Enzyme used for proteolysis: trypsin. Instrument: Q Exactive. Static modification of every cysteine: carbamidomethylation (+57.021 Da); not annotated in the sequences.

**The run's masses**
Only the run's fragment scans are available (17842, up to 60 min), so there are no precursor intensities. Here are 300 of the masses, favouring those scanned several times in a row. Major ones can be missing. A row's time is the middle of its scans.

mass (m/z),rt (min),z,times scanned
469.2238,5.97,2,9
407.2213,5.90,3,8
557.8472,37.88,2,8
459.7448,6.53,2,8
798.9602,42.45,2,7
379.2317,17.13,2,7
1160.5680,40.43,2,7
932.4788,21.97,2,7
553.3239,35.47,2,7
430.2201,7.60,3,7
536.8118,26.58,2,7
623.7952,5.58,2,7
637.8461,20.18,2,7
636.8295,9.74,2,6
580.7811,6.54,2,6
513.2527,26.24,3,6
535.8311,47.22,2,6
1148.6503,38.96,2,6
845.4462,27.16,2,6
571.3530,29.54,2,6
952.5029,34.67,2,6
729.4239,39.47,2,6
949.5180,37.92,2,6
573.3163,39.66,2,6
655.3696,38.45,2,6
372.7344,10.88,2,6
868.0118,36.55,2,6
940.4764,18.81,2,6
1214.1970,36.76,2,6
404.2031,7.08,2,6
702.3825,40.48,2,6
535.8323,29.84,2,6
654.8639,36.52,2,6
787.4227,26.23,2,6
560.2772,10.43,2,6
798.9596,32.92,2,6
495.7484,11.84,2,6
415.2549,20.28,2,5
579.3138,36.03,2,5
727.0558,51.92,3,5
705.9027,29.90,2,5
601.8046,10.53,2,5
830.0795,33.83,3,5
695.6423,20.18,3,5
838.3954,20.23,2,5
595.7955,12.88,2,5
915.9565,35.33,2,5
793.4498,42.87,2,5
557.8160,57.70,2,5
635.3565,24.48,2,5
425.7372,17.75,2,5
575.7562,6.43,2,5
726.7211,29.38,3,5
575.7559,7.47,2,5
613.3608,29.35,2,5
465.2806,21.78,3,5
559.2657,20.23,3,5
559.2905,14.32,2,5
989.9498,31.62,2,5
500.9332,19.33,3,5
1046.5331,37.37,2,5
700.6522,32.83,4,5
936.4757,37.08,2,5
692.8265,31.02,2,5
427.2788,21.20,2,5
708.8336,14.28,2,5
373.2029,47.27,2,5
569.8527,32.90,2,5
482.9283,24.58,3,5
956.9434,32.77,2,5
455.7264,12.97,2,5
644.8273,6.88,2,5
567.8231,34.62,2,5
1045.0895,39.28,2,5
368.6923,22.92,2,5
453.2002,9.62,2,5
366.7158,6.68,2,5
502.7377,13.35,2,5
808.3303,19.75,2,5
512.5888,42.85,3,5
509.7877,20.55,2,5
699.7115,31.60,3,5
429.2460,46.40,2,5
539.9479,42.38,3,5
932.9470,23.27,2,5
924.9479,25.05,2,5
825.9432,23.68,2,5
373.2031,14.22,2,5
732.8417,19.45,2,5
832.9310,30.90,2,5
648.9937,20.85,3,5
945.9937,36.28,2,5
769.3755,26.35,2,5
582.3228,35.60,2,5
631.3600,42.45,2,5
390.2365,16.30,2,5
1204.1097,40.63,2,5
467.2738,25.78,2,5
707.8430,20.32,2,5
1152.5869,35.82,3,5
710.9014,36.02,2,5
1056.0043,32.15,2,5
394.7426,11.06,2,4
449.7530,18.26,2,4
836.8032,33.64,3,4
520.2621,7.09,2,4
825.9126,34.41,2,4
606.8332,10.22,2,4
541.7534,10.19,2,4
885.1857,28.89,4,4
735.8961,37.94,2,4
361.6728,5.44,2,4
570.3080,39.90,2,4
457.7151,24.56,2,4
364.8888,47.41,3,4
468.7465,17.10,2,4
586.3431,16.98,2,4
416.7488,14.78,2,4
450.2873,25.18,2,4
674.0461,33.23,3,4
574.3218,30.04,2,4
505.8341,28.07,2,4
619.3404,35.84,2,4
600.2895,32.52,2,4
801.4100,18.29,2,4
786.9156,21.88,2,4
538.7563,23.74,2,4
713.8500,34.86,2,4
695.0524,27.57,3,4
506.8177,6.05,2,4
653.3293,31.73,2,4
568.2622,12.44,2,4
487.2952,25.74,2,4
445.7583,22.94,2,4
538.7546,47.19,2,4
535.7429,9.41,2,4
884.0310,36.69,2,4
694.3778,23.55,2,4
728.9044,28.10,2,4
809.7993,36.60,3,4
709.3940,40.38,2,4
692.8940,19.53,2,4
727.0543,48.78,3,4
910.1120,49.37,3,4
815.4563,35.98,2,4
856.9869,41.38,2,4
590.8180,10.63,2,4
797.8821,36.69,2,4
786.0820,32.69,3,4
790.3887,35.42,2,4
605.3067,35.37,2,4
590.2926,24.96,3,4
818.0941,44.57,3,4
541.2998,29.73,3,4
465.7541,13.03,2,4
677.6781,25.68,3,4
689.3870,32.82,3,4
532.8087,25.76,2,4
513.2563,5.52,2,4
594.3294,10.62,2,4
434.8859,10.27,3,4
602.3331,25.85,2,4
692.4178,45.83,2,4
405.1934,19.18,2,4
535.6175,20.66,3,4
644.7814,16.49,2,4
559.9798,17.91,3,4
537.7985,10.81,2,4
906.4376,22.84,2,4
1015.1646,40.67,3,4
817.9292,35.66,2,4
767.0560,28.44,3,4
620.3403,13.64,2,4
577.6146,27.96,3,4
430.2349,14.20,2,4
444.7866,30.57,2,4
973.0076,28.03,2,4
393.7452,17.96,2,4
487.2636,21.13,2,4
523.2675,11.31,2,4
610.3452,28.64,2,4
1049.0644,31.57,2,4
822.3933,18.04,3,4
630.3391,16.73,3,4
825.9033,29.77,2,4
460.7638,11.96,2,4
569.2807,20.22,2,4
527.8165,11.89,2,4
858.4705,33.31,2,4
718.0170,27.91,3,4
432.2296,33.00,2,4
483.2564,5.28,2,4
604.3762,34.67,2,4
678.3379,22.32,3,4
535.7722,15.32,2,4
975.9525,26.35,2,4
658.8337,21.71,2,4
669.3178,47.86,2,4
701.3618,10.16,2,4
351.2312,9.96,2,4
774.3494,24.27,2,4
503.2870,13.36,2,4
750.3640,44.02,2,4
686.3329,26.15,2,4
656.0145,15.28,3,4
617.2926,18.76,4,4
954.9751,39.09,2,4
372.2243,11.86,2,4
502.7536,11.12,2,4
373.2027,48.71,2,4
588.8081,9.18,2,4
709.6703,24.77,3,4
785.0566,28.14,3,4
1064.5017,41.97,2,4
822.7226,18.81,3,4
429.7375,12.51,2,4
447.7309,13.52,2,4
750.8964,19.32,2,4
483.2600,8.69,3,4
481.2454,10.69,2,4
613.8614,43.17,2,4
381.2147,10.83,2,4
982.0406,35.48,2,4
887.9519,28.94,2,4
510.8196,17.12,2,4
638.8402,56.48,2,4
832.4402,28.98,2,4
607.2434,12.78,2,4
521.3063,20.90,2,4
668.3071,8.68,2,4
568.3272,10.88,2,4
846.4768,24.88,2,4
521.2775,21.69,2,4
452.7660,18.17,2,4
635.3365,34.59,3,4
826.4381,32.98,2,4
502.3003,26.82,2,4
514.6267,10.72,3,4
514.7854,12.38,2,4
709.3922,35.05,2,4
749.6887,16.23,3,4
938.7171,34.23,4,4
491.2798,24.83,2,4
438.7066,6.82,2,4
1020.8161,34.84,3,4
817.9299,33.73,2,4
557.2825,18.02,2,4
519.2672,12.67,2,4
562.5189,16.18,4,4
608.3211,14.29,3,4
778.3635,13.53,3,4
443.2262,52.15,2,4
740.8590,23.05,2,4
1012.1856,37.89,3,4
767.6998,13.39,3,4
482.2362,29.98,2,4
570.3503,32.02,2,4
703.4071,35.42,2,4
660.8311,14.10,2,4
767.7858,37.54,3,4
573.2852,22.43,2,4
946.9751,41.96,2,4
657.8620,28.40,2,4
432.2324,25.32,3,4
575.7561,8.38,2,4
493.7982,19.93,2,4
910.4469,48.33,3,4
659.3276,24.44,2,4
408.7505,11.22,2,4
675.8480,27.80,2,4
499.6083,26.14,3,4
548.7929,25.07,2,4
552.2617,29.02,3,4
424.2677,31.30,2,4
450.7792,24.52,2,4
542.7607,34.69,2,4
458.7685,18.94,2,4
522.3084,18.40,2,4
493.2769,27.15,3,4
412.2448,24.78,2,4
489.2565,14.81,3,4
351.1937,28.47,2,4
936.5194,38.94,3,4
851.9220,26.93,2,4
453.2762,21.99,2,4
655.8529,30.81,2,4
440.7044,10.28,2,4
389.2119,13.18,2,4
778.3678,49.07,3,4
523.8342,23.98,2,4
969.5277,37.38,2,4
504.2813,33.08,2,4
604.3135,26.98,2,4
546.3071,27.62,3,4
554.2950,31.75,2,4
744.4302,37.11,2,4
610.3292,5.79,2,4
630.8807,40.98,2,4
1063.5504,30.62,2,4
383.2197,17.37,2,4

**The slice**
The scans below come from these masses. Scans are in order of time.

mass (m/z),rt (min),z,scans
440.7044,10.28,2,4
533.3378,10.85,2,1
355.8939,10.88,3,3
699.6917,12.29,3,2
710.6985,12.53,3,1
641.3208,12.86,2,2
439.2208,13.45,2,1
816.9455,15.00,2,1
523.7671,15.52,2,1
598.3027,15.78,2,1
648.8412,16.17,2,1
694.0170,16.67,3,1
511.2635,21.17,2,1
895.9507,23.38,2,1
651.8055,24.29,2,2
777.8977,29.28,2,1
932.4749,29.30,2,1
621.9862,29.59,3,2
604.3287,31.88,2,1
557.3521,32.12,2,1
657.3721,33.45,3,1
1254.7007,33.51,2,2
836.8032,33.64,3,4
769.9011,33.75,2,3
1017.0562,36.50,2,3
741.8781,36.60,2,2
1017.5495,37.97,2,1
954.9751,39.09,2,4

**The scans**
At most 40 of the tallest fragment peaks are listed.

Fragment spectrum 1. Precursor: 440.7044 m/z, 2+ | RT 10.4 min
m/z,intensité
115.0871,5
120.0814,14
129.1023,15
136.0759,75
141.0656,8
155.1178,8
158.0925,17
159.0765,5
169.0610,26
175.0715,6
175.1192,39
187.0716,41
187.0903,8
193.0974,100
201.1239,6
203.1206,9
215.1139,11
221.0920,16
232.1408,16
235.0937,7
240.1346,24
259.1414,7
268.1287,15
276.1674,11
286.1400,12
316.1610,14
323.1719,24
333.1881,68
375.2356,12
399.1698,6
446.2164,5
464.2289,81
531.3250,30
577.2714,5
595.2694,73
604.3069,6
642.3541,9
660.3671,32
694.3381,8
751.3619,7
Proposed peptides: not identified

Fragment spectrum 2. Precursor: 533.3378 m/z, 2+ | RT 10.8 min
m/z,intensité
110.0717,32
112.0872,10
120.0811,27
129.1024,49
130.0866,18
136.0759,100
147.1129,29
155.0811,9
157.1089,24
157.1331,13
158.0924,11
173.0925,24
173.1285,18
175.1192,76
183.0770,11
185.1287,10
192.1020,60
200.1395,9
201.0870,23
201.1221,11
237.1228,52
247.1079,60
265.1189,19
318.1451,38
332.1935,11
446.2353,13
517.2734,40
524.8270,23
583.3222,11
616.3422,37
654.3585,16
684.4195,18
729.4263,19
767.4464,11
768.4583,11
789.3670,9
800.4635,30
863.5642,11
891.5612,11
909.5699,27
Proposed peptides:
#1 RPKPWLLR (confidence 90%)
Peak labels:
- 112.0872: Imm-R-NH3
- 157.1089: y1-H2O
- 158.0924: y1-NH3
- 175.1192: y1
- 524.8270: prec-NH3++
- 684.4195: y5
- 863.5642: a7
- 891.5612: b7
- 909.5699: y7
Likely interfering peptide: YTALVANNAK (2+, m/z 532.79): y1 147.1129, b2 265.1189, y3 332.1935, y4 446.2353, y5 517.2734, y6 616.3422, y7 729.4263, y8 800.4635

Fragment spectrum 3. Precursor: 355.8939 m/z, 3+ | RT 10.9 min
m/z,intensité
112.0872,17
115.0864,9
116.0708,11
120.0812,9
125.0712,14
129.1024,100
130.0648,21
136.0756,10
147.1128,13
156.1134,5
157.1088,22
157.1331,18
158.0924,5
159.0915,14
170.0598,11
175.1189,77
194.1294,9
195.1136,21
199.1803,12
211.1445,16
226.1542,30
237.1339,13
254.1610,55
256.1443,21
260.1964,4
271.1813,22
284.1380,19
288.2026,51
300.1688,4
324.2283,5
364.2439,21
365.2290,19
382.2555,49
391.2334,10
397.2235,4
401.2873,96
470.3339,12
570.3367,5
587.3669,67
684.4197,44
Proposed peptides:
#1 RPKPWLLR (confidence 99%)
Peak labels:
- 112.0872: Imm-R-NH3
- 157.1088: y1-H2O
- 158.0924: y1-NH3
- 159.0915: Imm-W
- 175.1189: y1
- 226.1542: internal-PK
- 237.1339: b2-NH3
- 254.1610: b2
- 256.1443: internal-PW-CO
- 284.1380: internal-PW
- 288.2026: y2
- 300.1688: internal-WL
- 364.2439: b3-H2O
- 365.2290: b3-NH3
- 382.2555: b3
- 397.2235: internal-PWL
- 401.2873: y3
- 570.3367: y4-NH3
- 587.3669: y4
- 684.4197: y5

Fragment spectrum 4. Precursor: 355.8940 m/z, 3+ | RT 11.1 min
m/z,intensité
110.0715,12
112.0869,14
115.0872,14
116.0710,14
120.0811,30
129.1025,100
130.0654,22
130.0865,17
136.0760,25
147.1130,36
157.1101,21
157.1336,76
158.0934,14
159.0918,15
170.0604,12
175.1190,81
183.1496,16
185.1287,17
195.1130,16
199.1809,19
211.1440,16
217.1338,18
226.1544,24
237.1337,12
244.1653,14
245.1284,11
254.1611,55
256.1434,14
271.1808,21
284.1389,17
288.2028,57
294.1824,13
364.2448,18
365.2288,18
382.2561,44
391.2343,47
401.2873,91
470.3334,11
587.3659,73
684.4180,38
Same precursor as scan 3 and at about the same time. Recurring here: that scan's b2, b3, y1, y2, y3, y4 and y5.
Proposed peptides:
#1 RPKPWLLR (confidence 99%)
Peak labels:
- 112.0869: Imm-R-NH3
- 157.1101: y1-H2O
- 158.0934: y1-NH3
- 159.0918: Imm-W
- 175.1190: y1
- 226.1544: internal-PK
- 237.1337: b2-NH3
- 254.1611: b2
- 256.1434: internal-PW-CO
- 284.1389: internal-PW
- 288.2028: y2
- 364.2448: b3-H2O
- 365.2288: b3-NH3
- 382.2561: b3
- 401.2873: y3
- 587.3659: y4
- 684.4180: y5

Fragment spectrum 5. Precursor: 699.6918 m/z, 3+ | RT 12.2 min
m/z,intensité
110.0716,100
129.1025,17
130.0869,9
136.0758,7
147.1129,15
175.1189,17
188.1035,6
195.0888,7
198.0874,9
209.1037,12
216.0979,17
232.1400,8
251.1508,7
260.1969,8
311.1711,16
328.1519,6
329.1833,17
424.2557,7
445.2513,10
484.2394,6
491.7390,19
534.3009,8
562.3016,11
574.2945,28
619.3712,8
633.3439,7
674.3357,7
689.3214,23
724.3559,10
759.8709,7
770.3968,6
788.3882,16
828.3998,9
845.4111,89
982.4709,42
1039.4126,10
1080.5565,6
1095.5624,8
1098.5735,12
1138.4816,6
Proposed peptides:
#1 QSLLHAHNTLHGVDENVGR (confidence 99%)
Peak labels:
- 110.0716: Imm-H
- 175.1189: y1
- 188.1035: a2
- 195.0888: internal-HG
- 198.0874: b2-H2O
- 209.1037: internal-HA
- 216.0979: b2
- 232.1400: y2
- 251.1508: internal-LH
- 311.1711: b3-H2O
- 329.1833: b3
- 424.2557: b4-H2O
- 445.2513: y4
- 491.7390: y9++
- 562.3016: b5-NH3
- 574.2945: y5
- 689.3214: y6
- 724.3559: y13++
- 759.8709: y14++
- 770.3968: b7-NH3
- 788.3882: y7
- 828.3998: y15++
- 845.4111: y8
- 982.4709: y9
- 1095.5624: y10
- 1098.5735: b10-NH3

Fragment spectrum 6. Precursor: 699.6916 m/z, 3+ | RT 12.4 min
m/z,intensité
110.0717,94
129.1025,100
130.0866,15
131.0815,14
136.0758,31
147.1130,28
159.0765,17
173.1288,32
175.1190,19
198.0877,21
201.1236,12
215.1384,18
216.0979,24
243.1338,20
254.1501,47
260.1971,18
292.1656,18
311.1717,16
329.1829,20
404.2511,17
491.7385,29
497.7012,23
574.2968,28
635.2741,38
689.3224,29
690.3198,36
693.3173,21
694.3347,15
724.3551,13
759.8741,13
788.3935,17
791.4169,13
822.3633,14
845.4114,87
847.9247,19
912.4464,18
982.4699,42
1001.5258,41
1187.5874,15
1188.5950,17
The same precursor as scan 5 and at about the same time. Shared peaks include that scan's y5, y6, y7, y8, y9, y9++, y13++ and y14++.
Proposed peptides:
#1 QSLLHAHNTLHGVDENVGR (confidence 99%)
Peak labels:
- 110.0717: Imm-H
- 173.1288: internal-SL-CO
- 175.1190: y1
- 198.0877: b2-H2O
- 201.1236: internal-SL
- 215.1384: internal-TL
- 216.0979: b2
- 311.1717: b3-H2O
- 329.1829: b3
- 491.7385: y9++
- 574.2968: y5
- 689.3224: y6
- 724.3551: y13++
- 759.8741: y14++
- 788.3935: y7
- 845.4114: y8
- 982.4699: y9

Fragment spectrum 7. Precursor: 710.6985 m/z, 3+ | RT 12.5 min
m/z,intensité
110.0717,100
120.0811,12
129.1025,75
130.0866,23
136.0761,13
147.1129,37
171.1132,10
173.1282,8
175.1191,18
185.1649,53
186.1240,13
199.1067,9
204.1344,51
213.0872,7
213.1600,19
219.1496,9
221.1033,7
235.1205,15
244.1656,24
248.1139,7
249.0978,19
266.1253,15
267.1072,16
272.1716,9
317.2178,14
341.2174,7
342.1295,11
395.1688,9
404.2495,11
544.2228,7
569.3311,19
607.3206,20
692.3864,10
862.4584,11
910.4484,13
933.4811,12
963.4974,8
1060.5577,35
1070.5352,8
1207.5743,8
Proposed peptides:
#1 LVQHQ(deam)PTQHPTSEELSIGK (confidence 80%)
#2 LVQ(deam)HQPTQHPTSEELSIGK (confidence 15%)
Peak labels, taking the likeliest candidate:
- 110.0717: Imm-H
- 129.1025: y1-H2O
- 130.0866: y1-NH3
- 147.1129: y1
- 171.1132: internal-IG
- 185.1649: a2
- 186.1240: y2-H2O
- 199.1067: internal-PT
- 204.1344: y2
- 213.1600: b2
- 235.1205: internal-HP
- 266.1253: internal-QH
- 267.1072: internal-HQ(deam)
- 317.2178: y3
- 341.2174: b3
- 395.1688: internal-QHQ(deam)
- 404.2495: y4
- 544.2228: internal-PTSEE
- 607.3206: b5
- 862.4584: y8
- 933.4811: b8
- 963.4974: y9
- 1060.5577: y10
- 1070.5352: b9

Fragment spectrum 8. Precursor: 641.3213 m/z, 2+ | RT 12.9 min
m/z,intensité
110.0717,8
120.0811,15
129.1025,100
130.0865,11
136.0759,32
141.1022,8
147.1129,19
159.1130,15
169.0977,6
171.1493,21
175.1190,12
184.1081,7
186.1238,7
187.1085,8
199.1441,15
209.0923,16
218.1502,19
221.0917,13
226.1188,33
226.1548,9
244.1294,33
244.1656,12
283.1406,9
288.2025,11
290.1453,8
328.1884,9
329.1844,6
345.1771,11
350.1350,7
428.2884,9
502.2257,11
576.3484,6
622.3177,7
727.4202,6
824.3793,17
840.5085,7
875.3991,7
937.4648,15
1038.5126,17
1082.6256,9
Proposed peptides:
#1 DKTLSDQFEAK (confidence 99%)
Peak labels:
- 120.0811: Imm-F
- 129.1025: y1-H2O
- 130.0865: y1-NH3
- 147.1129: y1
- 218.1502: y2
- 226.1188: b2-H2O
- 244.1294: b2
- 329.1844: y3-H2O
- 345.1771: b3
- 622.3177: y5
- 824.3793: y7
- 937.4648: y8
- 1038.5126: y9

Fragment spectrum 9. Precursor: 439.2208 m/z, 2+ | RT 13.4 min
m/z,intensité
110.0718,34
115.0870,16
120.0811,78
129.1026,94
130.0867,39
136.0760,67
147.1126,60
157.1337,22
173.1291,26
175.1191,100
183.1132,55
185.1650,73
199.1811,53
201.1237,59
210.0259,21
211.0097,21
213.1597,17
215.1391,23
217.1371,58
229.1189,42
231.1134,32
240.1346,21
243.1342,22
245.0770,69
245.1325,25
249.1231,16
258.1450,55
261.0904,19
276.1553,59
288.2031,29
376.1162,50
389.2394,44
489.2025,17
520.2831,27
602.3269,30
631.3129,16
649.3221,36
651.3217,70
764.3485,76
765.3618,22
Proposed peptides:
#1 IDEMIEK (confidence 50%)
#2 LDEMLEK (confidence 50%)
Peak labels, taking the likeliest candidate:
- 129.1026: y1-H2O
- 130.0867: y1-NH3
- 147.1126: y1
- 201.1237: a2
- 229.1189: b2
- 258.1450: y2-H2O
- 276.1553: y2
- 376.1162: internal-DEM
- 389.2394: y3
- 489.2025: b4
- 520.2831: y4
- 631.3129: y5-H2O
- 649.3221: y5
- 764.3485: y6

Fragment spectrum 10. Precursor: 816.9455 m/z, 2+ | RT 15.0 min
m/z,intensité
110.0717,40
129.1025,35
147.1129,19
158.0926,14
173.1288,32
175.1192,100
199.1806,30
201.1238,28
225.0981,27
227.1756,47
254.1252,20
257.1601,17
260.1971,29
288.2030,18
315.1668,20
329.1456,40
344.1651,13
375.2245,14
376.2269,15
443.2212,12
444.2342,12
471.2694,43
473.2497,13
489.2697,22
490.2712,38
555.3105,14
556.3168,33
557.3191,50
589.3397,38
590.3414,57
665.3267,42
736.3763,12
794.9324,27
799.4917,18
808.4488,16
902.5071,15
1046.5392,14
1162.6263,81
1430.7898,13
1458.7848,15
Proposed peptides:
#1 TVNRPYGGVLSGSAVR (confidence 90%)
Peak labels:
- 158.0926: y1-NH3
- 173.1288: a2
- 175.1192: y1
- 201.1238: b2
- 257.1601: y2-NH3
- 315.1668: b3
- 471.2694: b4
- 902.5071: y10
- 1162.6263: y12
- 1458.7848: b15

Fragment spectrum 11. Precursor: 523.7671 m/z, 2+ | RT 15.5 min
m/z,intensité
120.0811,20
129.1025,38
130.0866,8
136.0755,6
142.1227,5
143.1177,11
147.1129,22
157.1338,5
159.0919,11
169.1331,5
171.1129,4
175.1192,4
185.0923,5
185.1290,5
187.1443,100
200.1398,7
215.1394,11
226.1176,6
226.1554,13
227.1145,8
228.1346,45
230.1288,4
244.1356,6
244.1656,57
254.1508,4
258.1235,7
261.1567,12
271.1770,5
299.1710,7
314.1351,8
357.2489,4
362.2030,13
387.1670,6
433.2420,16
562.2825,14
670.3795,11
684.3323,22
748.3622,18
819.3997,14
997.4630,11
Proposed peptides:
#1 GGLAWEATNK (confidence 99%)
Peak labels:
- 129.1025: y1-H2O
- 130.0866: y1-NH3
- 147.1129: y1
- 159.0919: Imm-W
- 200.1398: a3
- 228.1346: b3
- 261.1567: y2
- 271.1770: a4
- 299.1710: b4
- 362.2030: y3
- 387.1670: internal-AWE
- 433.2420: y4
- 562.2825: y5
- 748.3622: y6
- 819.3997: y7

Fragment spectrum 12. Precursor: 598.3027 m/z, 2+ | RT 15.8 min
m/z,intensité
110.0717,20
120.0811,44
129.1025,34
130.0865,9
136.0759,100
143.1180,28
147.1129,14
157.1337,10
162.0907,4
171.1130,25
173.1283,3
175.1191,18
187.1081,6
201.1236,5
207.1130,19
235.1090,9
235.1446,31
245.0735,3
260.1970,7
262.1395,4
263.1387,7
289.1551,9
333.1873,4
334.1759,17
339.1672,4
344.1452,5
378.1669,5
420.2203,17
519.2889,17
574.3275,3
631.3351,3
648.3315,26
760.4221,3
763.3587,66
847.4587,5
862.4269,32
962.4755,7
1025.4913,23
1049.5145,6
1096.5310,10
Proposed peptides:
#1 VAYVDEVSTGR (confidence 99%)
Peak labels:
- 136.0759: Imm-Y
- 143.1180: a2
- 171.1130: b2
- 175.1191: y1
- 187.1081: internal-VS
- 207.1130: internal-AY-CO
- 235.1090: internal-AY
- 235.1446: internal-YV-CO
- 263.1387: internal-YV
- 333.1873: y3
- 334.1759: b3
- 344.1452: internal-VDE
- 378.1669: internal-YVD
- 420.2203: y4
- 519.2889: y5
- 648.3315: y6
- 763.3587: y7
- 862.4269: y8
- 1025.4913: y9
- 1096.5310: y10

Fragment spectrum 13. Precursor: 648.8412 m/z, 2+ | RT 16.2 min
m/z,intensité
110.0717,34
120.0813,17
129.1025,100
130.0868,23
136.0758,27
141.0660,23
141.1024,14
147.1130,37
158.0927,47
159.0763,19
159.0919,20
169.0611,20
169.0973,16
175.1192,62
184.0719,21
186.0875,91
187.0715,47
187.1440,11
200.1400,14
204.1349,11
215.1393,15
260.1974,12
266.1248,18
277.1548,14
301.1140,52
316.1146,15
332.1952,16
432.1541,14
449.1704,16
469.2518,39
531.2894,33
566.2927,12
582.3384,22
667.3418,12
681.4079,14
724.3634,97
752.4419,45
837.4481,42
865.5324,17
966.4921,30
Proposed peptides:
#1 NADMIAVIHQGK (confidence 99%)
Peak labels:
- 110.0717: Imm-H
- 129.1025: y1-H2O
- 130.0868: y1-NH3
- 147.1130: y1
- 158.0927: a2
- 159.0763: internal-AD-CO
- 169.0611: b2-NH3
- 186.0875: b2
- 187.0715: internal-AD
- 204.1349: y2
- 266.1248: internal-HQ
- 301.1140: b3
- 332.1952: y3
- 432.1541: b4
- 469.2518: y4
- 582.3384: y5
- 681.4079: y6
- 752.4419: y7
- 865.5324: y8

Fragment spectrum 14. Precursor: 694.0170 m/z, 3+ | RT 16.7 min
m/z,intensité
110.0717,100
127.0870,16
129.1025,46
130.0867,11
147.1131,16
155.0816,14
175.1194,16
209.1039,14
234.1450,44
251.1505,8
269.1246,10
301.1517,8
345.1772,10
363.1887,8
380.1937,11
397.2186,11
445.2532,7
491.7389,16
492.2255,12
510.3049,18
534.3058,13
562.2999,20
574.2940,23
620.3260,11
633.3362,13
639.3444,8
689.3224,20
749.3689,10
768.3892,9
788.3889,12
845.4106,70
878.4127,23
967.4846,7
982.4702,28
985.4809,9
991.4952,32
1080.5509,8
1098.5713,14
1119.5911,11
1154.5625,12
Relative to scan 6, this peptide measures about 17.02 Da lighter. Shared peaks include that scan's y1, y5, y6, y7, y8, y9 and y9++.
Proposed peptides:
#1 (pyro)-QSLLHAHNTLHGVDENVGR (confidence 99%)
Peak labels:
- 110.0717: Imm-H
- 175.1194: y1
- 209.1039: internal-HA
- 251.1505: internal-LH
- 445.2532: y4
- 491.7389: y9++
- 534.3058: a5
- 562.2999: b5
- 574.2940: y5
- 633.3362: b6
- 689.3224: y6
- 788.3889: y7
- 845.4106: y8
- 967.4846: b9-H2O
- 982.4702: y9
- 985.4809: b9
- 1080.5509: b10-H2O
- 1098.5713: b10

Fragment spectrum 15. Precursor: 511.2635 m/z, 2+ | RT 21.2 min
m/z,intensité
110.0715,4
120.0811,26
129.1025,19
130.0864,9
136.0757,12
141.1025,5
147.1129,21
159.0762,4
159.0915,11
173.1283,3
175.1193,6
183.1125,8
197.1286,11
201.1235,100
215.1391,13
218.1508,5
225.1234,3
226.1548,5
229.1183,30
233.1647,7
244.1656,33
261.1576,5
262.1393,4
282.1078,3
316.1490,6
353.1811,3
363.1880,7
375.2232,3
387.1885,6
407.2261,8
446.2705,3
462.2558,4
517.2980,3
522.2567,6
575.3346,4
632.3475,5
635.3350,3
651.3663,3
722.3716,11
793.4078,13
Proposed peptides:
#1 DLASIDYPK (confidence 99%)
Peak labels:
- 129.1025: y1-H2O
- 130.0864: y1-NH3
- 136.0757: Imm-Y
- 147.1129: y1
- 159.0762: internal-AS
- 201.1235: a2
- 226.1548: y2-H2O
- 229.1183: b2
- 244.1656: y2
- 316.1490: internal-SID
- 387.1885: b4
- 407.2261: y3
- 522.2567: y4
- 635.3350: y5
- 722.3716: y6
- 793.4078: y7

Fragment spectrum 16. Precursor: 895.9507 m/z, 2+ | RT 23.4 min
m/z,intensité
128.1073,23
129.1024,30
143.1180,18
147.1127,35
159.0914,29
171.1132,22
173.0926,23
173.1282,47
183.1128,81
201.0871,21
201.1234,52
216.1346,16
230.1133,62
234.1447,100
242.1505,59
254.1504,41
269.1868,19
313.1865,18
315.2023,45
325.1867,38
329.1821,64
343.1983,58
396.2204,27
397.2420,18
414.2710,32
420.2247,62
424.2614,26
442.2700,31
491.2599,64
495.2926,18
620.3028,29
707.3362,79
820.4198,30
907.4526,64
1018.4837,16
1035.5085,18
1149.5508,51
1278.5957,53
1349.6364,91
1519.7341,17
Proposed peptides:
#1 VTAGLAENQSLSEAWSK (confidence 99%)
Peak labels:
- 129.1024: y1-H2O
- 143.1180: internal-GL-CO
- 147.1127: y1
- 159.0914: Imm-W
- 171.1132: internal-GL
- 173.0926: internal-TA
- 173.1282: a2
- 183.1128: b2-H2O
- 201.0871: internal-AE
- 201.1234: b2
- 216.1346: y2-H2O
- 230.1133: internal-TAG
- 234.1447: y2
- 242.1505: internal-AGL
- 254.1504: b3-H2O
- 313.1865: internal-AGLA
- 329.1821: b4
- 343.1983: internal-TAGL
- 414.2710: a5
- 420.2247: y3
- 442.2700: b5
- 491.2599: y4
- 495.2926: b6-H2O
- 620.3028: y5
- 707.3362: y6
- 820.4198: y7
- 907.4526: y8
- 1018.4837: y9-NH3
- 1035.5085: y9
- 1149.5508: y10
- 1278.5957: y11
- 1349.6364: y12
- 1519.7341: y14

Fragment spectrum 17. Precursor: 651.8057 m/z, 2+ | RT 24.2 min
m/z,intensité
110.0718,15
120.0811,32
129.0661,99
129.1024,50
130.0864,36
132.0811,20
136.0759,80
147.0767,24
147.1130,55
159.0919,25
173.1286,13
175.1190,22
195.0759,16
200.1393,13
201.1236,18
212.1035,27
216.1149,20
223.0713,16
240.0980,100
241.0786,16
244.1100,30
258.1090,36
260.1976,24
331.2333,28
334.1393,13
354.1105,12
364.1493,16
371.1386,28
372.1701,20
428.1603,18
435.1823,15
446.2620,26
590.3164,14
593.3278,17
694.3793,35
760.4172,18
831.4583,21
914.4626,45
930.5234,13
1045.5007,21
Proposed peptides:
#1 EQMGYTFDALK (confidence 99%)
Peak labels:
- 120.0811: Imm-F
- 129.1024: y1-H2O
- 130.0864: y1-NH3
- 136.0759: Imm-Y
- 147.1130: y1
- 240.0980: b2-H2O
- 241.0786: b2-NH3
- 258.1090: b2
- 260.1976: y2
- 331.2333: y3
- 334.1393: internal-FDA
- 364.1493: internal-TFD
- 371.1386: b3-H2O
- 428.1603: b4-H2O
- 446.2620: y4
- 593.3278: y5
- 694.3793: y6
- 914.4626: y8
- 1045.5007: y9

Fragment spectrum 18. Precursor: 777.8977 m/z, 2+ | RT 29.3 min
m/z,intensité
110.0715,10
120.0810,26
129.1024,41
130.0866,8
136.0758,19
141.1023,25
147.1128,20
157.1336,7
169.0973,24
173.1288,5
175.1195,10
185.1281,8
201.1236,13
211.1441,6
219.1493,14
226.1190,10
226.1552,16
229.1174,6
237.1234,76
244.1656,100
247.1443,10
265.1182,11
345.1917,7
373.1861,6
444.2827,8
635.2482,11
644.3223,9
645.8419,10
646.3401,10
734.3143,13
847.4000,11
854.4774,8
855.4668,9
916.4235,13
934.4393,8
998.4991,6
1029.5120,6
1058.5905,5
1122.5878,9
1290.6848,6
Proposed peptides:
#1 TYPAGFM(ox)DVISIPK (confidence 90%)
Peak labels:
- 120.0810: Imm-F
- 129.1024: y1-H2O
- 130.0866: y1-NH3
- 136.0758: Imm-Y
- 141.1023: internal-PA-CO
- 147.1128: y1
- 169.0973: internal-PA
- 173.1288: internal-IS-CO
- 201.1236: internal-IS
- 211.1441: internal-IP
- 226.1190: internal-PAG
- 226.1552: y2-H2O
- 237.1234: a2
- 244.1656: y2
- 265.1182: b2
- 373.1861: internal-PAGF
- 444.2827: y4
- 635.2482: internal-PAGFM(ox)D
- 645.8419: y12++
- 646.3401: y12++ iso1
- 1058.5905: y10-CH4SO
- 1122.5878: y10
- 1290.6848: y12

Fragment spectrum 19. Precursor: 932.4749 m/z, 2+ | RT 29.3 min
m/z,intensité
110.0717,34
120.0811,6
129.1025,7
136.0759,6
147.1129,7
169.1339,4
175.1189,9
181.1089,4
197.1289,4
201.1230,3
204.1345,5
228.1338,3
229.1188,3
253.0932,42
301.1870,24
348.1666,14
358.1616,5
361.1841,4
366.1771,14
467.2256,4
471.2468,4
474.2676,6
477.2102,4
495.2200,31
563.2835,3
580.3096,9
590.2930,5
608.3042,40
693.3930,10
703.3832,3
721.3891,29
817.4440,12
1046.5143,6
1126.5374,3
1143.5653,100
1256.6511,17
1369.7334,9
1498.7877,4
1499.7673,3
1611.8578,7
Proposed peptides:
#1 HDLELLPGGDLTEIGER (confidence 99%)
Peak labels:
- 110.0717: Imm-H
- 175.1189: y1
- 201.1230: internal-DL-CO
- 229.1188: internal-DL
- 253.0932: b2
- 348.1666: b3-H2O
- 358.1616: internal-DLE
- 361.1841: y3
- 366.1771: b3
- 467.2256: a4
- 471.2468: internal-DLEL
- 474.2676: y4
- 477.2102: b4-H2O
- 495.2200: b4
- 563.2835: y11-H2O++
- 580.3096: a5
- 590.2930: b5-H2O
- 608.3042: b5
- 693.3930: a6
- 703.3832: b6-H2O
- 721.3891: b6
- 817.4440: y7
- 1046.5143: y10
- 1126.5374: y11-NH3
- 1143.5653: y11
- 1256.6511: y12
- 1369.7334: y13
- 1498.7877: y14
- 1611.8578: y15

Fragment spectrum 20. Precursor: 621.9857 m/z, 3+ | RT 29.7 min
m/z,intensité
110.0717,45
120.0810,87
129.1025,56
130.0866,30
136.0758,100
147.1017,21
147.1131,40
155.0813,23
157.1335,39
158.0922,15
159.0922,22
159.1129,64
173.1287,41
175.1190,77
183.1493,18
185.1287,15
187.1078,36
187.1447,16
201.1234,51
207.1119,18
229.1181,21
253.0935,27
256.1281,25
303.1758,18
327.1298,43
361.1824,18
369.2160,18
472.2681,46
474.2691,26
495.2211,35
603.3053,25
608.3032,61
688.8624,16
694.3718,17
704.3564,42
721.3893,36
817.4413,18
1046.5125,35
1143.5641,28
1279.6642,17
Same neutral mass as scan 19, in a different charge state and at about the same time. Recurring here: scan 19's b5, b6, y1, y3, y4, y7, y10 and y11.
Proposed peptides:
#1 HDLELLPGGDLTEIGER (confidence 99%)
Peak labels:
- 110.0717: Imm-H
- 158.0922: y1-NH3
- 175.1190: y1
- 253.0935: b2
- 327.1298: internal-PGGD
- 361.1824: y3
- 474.2691: y4
- 495.2211: b4
- 603.3053: y5
- 608.3032: b5
- 704.3564: y6
- 721.3893: b6
- 817.4413: y7
- 1046.5125: y10
- 1143.5641: y11

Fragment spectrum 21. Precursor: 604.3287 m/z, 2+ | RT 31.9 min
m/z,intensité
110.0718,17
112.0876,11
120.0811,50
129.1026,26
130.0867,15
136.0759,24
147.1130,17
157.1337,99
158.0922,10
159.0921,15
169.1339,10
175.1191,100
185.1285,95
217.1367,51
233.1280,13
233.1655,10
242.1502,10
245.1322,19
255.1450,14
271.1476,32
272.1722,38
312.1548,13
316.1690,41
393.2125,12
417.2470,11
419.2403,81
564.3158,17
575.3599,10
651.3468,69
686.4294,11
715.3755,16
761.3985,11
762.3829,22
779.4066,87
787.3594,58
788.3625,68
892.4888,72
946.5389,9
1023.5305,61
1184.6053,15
Proposed peptides:
#1 ALMLQSFLER (confidence 99%)
Peak labels:
- 112.0876: Imm-R-NH3
- 120.0811: Imm-F
- 157.1337: a2
- 158.0922: y1-NH3
- 175.1191: y1
- 185.1285: b2
- 217.1367: internal-LM-CO
- 242.1502: internal-LQ
- 245.1322: internal-LM
- 316.1690: b3
- 417.2470: y3
- 564.3158: y4
- 651.3468: y5
- 761.3985: y6-H2O
- 762.3829: y6-NH3
- 779.4066: y6
- 892.4888: y7
- 1023.5305: y8

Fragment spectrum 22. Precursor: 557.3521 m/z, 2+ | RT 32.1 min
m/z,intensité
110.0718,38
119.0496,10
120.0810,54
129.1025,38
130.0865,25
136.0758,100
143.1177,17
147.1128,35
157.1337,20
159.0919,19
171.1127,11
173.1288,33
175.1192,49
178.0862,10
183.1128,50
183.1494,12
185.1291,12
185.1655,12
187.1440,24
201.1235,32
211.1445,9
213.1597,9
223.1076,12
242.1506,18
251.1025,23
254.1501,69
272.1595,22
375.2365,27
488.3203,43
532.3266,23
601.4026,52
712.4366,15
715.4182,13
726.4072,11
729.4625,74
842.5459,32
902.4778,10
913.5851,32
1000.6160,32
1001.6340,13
Proposed peptides:
#1 LSALQILSLR (confidence 99%)
Peak labels:
- 157.1337: internal-AL-CO
- 173.1288: a2
- 175.1192: y1
- 183.1128: b2-H2O
- 185.1291: internal-AL
- 201.1235: b2
- 242.1506: internal-LQ
- 254.1501: b3-H2O
- 272.1595: b3
- 375.2365: y3
- 488.3203: y4
- 601.4026: y5
- 712.4366: y6-NH3
- 729.4625: y6
- 842.5459: y7
- 913.5851: y8
- 1000.6160: y9

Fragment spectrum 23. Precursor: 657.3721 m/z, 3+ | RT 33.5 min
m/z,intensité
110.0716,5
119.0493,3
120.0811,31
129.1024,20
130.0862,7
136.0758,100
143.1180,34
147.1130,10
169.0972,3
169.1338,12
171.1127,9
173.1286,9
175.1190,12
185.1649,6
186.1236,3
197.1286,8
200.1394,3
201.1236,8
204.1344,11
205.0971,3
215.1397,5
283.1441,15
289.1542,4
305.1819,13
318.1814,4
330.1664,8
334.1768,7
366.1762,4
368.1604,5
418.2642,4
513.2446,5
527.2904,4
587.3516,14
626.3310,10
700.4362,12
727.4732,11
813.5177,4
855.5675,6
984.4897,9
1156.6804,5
Proposed peptides:
#1 GLYFGLYDSVKPVLLTGK (confidence 99%)
Peak labels:
- 120.0811: Imm-F
- 129.1024: y1-H2O
- 130.0862: y1-NH3
- 136.0758: Imm-Y
- 143.1180: a2
- 147.1130: y1
- 169.1338: internal-PV-CO
- 171.1127: b2
- 186.1236: y2-H2O
- 197.1286: internal-PV
- 201.1236: y4-NH3++
- 204.1344: y2
- 205.0971: internal-FG
- 215.1397: internal-LT
- 305.1819: y3
- 318.1814: internal-FGL
- 334.1768: b3
- 368.1604: internal-YFG
- 418.2642: y4
- 727.4732: y7
- 855.5675: y8

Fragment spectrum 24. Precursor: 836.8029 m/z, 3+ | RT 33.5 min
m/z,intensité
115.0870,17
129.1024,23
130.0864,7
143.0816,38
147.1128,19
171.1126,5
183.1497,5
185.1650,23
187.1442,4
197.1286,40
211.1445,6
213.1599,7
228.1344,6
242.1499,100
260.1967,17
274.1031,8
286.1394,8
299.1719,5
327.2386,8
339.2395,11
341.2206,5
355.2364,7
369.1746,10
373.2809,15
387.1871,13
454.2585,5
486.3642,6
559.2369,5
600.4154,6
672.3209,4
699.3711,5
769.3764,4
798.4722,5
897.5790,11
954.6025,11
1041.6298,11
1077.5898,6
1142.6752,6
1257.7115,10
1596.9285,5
Proposed peptides:
#1 AAVIGDTIGDPLKDTSGPSLNILIK (confidence 99%)
Peak labels:
- 115.0870: a2
- 129.1024: y1-H2O
- 130.0864: y1-NH3
- 143.0816: b2
- 147.1128: y1
- 171.1126: internal-AV
- 183.1497: internal-PL-CO
- 185.1650: internal-VI-CO
- 187.1442: y3++
- 211.1445: internal-PL
- 213.1599: internal-VI
- 228.1344: internal-LN
- 242.1499: b3
- 260.1967: y2
- 274.1031: internal-GDT
- 286.1394: internal-IGD
- 327.2386: a4
- 339.2395: internal-PLK
- 341.2206: internal-LNI
- 355.2364: b4
- 373.2809: y3
- 387.1871: internal-IGDT
- 486.3642: y4
- 798.4722: y15++
- 897.5790: y8
- 954.6025: y9
- 1041.6298: y10
- 1077.5898: y21++
- 1142.6752: y11
- 1257.7115: y12

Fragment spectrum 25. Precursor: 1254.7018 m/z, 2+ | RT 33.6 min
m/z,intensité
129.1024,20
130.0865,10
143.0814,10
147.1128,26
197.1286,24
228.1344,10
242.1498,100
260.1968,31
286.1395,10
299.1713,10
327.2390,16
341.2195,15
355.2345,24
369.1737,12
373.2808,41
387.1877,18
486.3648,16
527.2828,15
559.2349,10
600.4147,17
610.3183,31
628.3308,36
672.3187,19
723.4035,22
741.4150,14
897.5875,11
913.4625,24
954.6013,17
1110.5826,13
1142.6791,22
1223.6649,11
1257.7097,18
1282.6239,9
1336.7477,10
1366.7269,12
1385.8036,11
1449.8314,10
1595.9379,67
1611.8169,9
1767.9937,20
The same neutral mass as scan 24, in a different charge state and at about the same time. Shared peaks include that scan's b4, y1, y2, y3, y4, y9, y11 and y12.
Proposed peptides:
#1 AAVIGDTIGDPLKDTSGPSLNILIK (confidence 99%)
Peak labels:
- 129.1024: y1-H2O
- 130.0865: y1-NH3
- 143.0814: b2
- 147.1128: y1
- 228.1344: internal-LN
- 242.1498: b3
- 260.1968: y2
- 286.1395: internal-IGD
- 327.2390: a4
- 341.2195: internal-LNI
- 355.2345: b4
- 373.2808: y3
- 387.1877: internal-IGDT
- 486.3648: y4
- 527.2828: b6
- 600.4147: y5
- 610.3183: b7-H2O
- 628.3308: b7
- 723.4035: b8-H2O
- 741.4150: b8
- 913.4625: b10
- 954.6013: y9
- 1142.6791: y11
- 1257.7097: y12
- 1366.7269: b14
- 1385.8036: y13
- 1595.9379: y15
- 1611.8169: b17
- 1767.9937: y17

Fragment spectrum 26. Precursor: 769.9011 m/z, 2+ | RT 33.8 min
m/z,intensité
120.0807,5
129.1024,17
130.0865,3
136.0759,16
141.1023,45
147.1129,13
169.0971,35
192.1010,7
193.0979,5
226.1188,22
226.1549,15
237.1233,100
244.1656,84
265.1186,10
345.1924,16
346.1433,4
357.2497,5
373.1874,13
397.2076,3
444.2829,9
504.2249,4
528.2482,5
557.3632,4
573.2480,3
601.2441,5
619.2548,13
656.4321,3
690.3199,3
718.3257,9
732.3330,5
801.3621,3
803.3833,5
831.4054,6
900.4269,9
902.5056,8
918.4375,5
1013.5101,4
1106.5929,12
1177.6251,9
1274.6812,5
Against scan 18, this peptide measures about 15.99 Da lighter. The peaks in common include scan 18's b2, y1, y2 and y4. Shifted by that mass: scan 18's y10 to 1106.5929, y12 to 1274.6812.
Proposed peptides:
#1 TYPAGFMDVISIPK (confidence 99%)
Peak labels:
- 120.0807: Imm-F
- 129.1024: y1-H2O
- 130.0865: y1-NH3
- 136.0759: Imm-Y
- 141.1023: internal-PA-CO
- 147.1129: y1
- 169.0971: internal-PA
- 226.1188: internal-PAG
- 226.1549: y2-H2O
- 237.1233: a2
- 244.1656: y2
- 265.1186: b2
- 346.1433: internal-MDV
- 357.2497: y3
- 373.1874: internal-PAGF
- 444.2829: y4
- 504.2249: internal-PAGFM
- 557.3632: y5
- 619.2548: internal-PAGFMD
- 656.4321: y6
- 902.5056: y8
- 1106.5929: y10
- 1177.6251: y11
- 1274.6812: y12

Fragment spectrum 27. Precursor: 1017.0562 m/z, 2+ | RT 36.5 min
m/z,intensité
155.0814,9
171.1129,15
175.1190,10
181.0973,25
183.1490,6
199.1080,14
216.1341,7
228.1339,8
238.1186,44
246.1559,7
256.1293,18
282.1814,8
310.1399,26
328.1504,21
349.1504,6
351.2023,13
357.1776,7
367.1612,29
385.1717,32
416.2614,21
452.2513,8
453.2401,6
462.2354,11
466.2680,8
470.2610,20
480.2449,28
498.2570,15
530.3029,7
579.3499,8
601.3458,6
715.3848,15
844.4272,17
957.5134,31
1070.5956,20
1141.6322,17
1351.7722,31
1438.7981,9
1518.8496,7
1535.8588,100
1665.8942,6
Proposed peptides:
#1 IGPTEPSPLAILENANGLAR (confidence 99%)
Peak labels:
- 155.0814: internal-GP
- 171.1129: b2
- 175.1190: y1
- 181.0973: internal-PT-H2O
- 199.1080: internal-PT
- 238.1186: internal-GPT-H2O
- 246.1559: y2
- 256.1293: internal-GPT
- 282.1814: internal-PLA
- 310.1399: internal-PTE-H2O
- 328.1504: internal-PTE
- 351.2023: b4-H2O
- 357.1776: internal-LEN
- 385.1717: internal-GPTE
- 416.2614: y4
- 466.2680: internal-PSPLA
- 470.2610: a5
- 480.2449: b5-H2O
- 498.2570: b5
- 530.3029: y5
- 579.3499: internal-PSPLAI
- 601.3458: y6
- 715.3848: y7
- 844.4272: y8
- 957.5134: y9
- 1070.5956: y10
- 1141.6322: y11
- 1351.7722: y13
- 1438.7981: y14
- 1535.8588: y15

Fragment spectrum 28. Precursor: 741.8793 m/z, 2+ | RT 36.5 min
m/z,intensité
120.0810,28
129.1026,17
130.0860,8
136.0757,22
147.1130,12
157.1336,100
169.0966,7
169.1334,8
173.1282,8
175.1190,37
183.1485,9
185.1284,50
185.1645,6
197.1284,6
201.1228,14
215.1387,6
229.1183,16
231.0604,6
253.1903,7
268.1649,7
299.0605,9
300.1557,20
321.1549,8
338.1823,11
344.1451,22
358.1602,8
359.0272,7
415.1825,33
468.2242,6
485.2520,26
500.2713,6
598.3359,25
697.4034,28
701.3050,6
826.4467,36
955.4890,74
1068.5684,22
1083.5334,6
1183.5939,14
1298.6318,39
Proposed peptides: no confident match

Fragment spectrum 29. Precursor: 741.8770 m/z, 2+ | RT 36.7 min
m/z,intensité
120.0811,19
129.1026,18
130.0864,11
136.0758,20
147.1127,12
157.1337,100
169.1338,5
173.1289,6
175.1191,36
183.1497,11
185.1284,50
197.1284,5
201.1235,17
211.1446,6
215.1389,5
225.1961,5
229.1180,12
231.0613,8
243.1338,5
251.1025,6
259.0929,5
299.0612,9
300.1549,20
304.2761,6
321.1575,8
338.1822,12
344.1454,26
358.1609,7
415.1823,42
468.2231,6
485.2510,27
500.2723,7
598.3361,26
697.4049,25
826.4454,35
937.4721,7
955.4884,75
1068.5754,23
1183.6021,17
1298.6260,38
Proposed peptides: no confident match

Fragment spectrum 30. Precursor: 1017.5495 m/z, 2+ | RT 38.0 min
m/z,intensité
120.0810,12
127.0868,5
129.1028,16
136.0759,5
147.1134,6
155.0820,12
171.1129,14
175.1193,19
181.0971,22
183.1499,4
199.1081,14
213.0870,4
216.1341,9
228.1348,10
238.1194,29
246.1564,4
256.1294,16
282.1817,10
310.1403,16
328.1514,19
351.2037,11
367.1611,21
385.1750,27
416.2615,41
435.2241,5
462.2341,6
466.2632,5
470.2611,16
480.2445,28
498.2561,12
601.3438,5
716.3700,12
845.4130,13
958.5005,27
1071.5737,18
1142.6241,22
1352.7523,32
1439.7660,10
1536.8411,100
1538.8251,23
Against scan 27, the neutral mass is about 0.99 Da heavier. Shared peaks include that scan's b2, b5, y1, y2 and y4. Moved by the same mass: that scan's y7 to 716.3700, y8 to 845.4130, y9 to 958.5005, y10 to 1071.5737, y11 to 1142.6241.
Proposed peptides:
#1 IGPTEPSPLAILENAN(deam)GLAR (confidence 60%)
#2 IGPTEPSPLAILEN(deam)ANGLAR (confidence 40%)
Peak labels, taking the likeliest candidate:
- 127.0868: internal-GP-CO
- 155.0820: internal-GP
- 171.1129: b2
- 175.1193: y1
- 181.0971: internal-PT-H2O
- 199.1081: internal-PT
- 238.1194: internal-GPT-H2O
- 246.1564: y2
- 256.1294: internal-GPT
- 282.1817: internal-PLA
- 310.1403: internal-PTE-H2O
- 328.1514: internal-PTE
- 351.2037: b4-H2O
- 385.1750: internal-GPTE
- 416.2615: y4
- 466.2632: internal-PSPLA
- 470.2611: a5
- 480.2445: b5-H2O
- 498.2561: b5
- 716.3700: y7
- 845.4130: y8
- 958.5005: y9
- 1071.5737: y10
- 1142.6241: y11
- 1352.7523: y13
- 1536.8411: y15

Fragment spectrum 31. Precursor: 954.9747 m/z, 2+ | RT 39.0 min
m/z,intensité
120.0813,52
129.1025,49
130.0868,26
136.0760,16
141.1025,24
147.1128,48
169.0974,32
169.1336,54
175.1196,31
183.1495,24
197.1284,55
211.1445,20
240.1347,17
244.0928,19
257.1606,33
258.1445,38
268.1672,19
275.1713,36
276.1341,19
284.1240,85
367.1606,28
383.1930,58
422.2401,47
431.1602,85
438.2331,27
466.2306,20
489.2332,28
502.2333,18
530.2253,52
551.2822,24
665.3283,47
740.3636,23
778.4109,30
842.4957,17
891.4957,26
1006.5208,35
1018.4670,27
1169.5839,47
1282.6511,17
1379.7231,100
Proposed peptides:
#1 VPADM(ox)PLYDILNEFQK (confidence 90%)
Peak labels:
- 120.0813: Imm-F
- 129.1025: y1-H2O
- 130.0868: y1-NH3
- 136.0760: Imm-Y
- 141.1025: internal-PA-CO
- 147.1128: y1
- 169.0974: internal-PA
- 169.1336: a2
- 183.1495: internal-PL-CO
- 197.1284: b2
- 211.1445: internal-PL
- 244.0928: internal-NE
- 257.1606: y2-H2O
- 258.1445: y2-NH3
- 268.1672: b3
- 275.1713: y2
- 276.1341: internal-FQ
- 284.1240: internal-PAD
- 383.1930: b4
- 422.2401: y3
- 431.1602: internal-PADM(ox)
- 466.2306: b5-CH4SO
- 489.2332: internal-PLYD
- 502.2333: a5
- 530.2253: b5
- 551.2822: y4
- 665.3283: y5
- 740.3636: b7
- 778.4109: y6
- 891.4957: y7
- 1006.5208: y8
- 1169.5839: y9
- 1379.7231: y11

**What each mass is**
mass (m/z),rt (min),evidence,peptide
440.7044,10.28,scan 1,unlabelled
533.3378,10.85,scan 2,RPKPWLLR
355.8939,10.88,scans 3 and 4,RPKPWLLR
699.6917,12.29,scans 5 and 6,QSLLHAHNTLHGVDENVGR
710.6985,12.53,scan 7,LVQHQ(deam)PTQHPTSEELSIGK (site uncertain)
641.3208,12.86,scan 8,DKTLSDQFEAK
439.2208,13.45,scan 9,IDEMIEK (I or L uncertain)
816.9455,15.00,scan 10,TVNRPYGGVLSGSAVR
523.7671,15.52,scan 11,GGLAWEATNK
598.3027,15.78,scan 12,VAYVDEVSTGR
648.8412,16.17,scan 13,NADMIAVIHQGK
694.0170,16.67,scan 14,(pyro)-QSLLHAHNTLHGVDENVGR
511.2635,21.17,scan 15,DLASIDYPK
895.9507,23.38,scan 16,VTAGLAENQSLSEAWSK
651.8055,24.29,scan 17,EQMGYTFDALK
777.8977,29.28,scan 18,TYPAGFM(ox)DVISIPK
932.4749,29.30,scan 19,HDLELLPGGDLTEIGER
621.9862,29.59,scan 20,HDLELLPGGDLTEIGER
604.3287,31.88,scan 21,ALMLQSFLER
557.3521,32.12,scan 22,LSALQILSLR
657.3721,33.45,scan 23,GLYFGLYDSVKPVLLTGK
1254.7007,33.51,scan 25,AAVIGDTIGDPLKDTSGPSLNILIK
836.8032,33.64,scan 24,AAVIGDTIGDPLKDTSGPSLNILIK
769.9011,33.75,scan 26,TYPAGFMDVISIPK
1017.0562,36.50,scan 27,IGPTEPSPLAILENANGLAR
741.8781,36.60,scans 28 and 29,unlabelled
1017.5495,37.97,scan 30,IGPTEPSPLAILENAN(deam)GLAR (site uncertain)
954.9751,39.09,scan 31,VPADM(ox)PLYDILNEFQK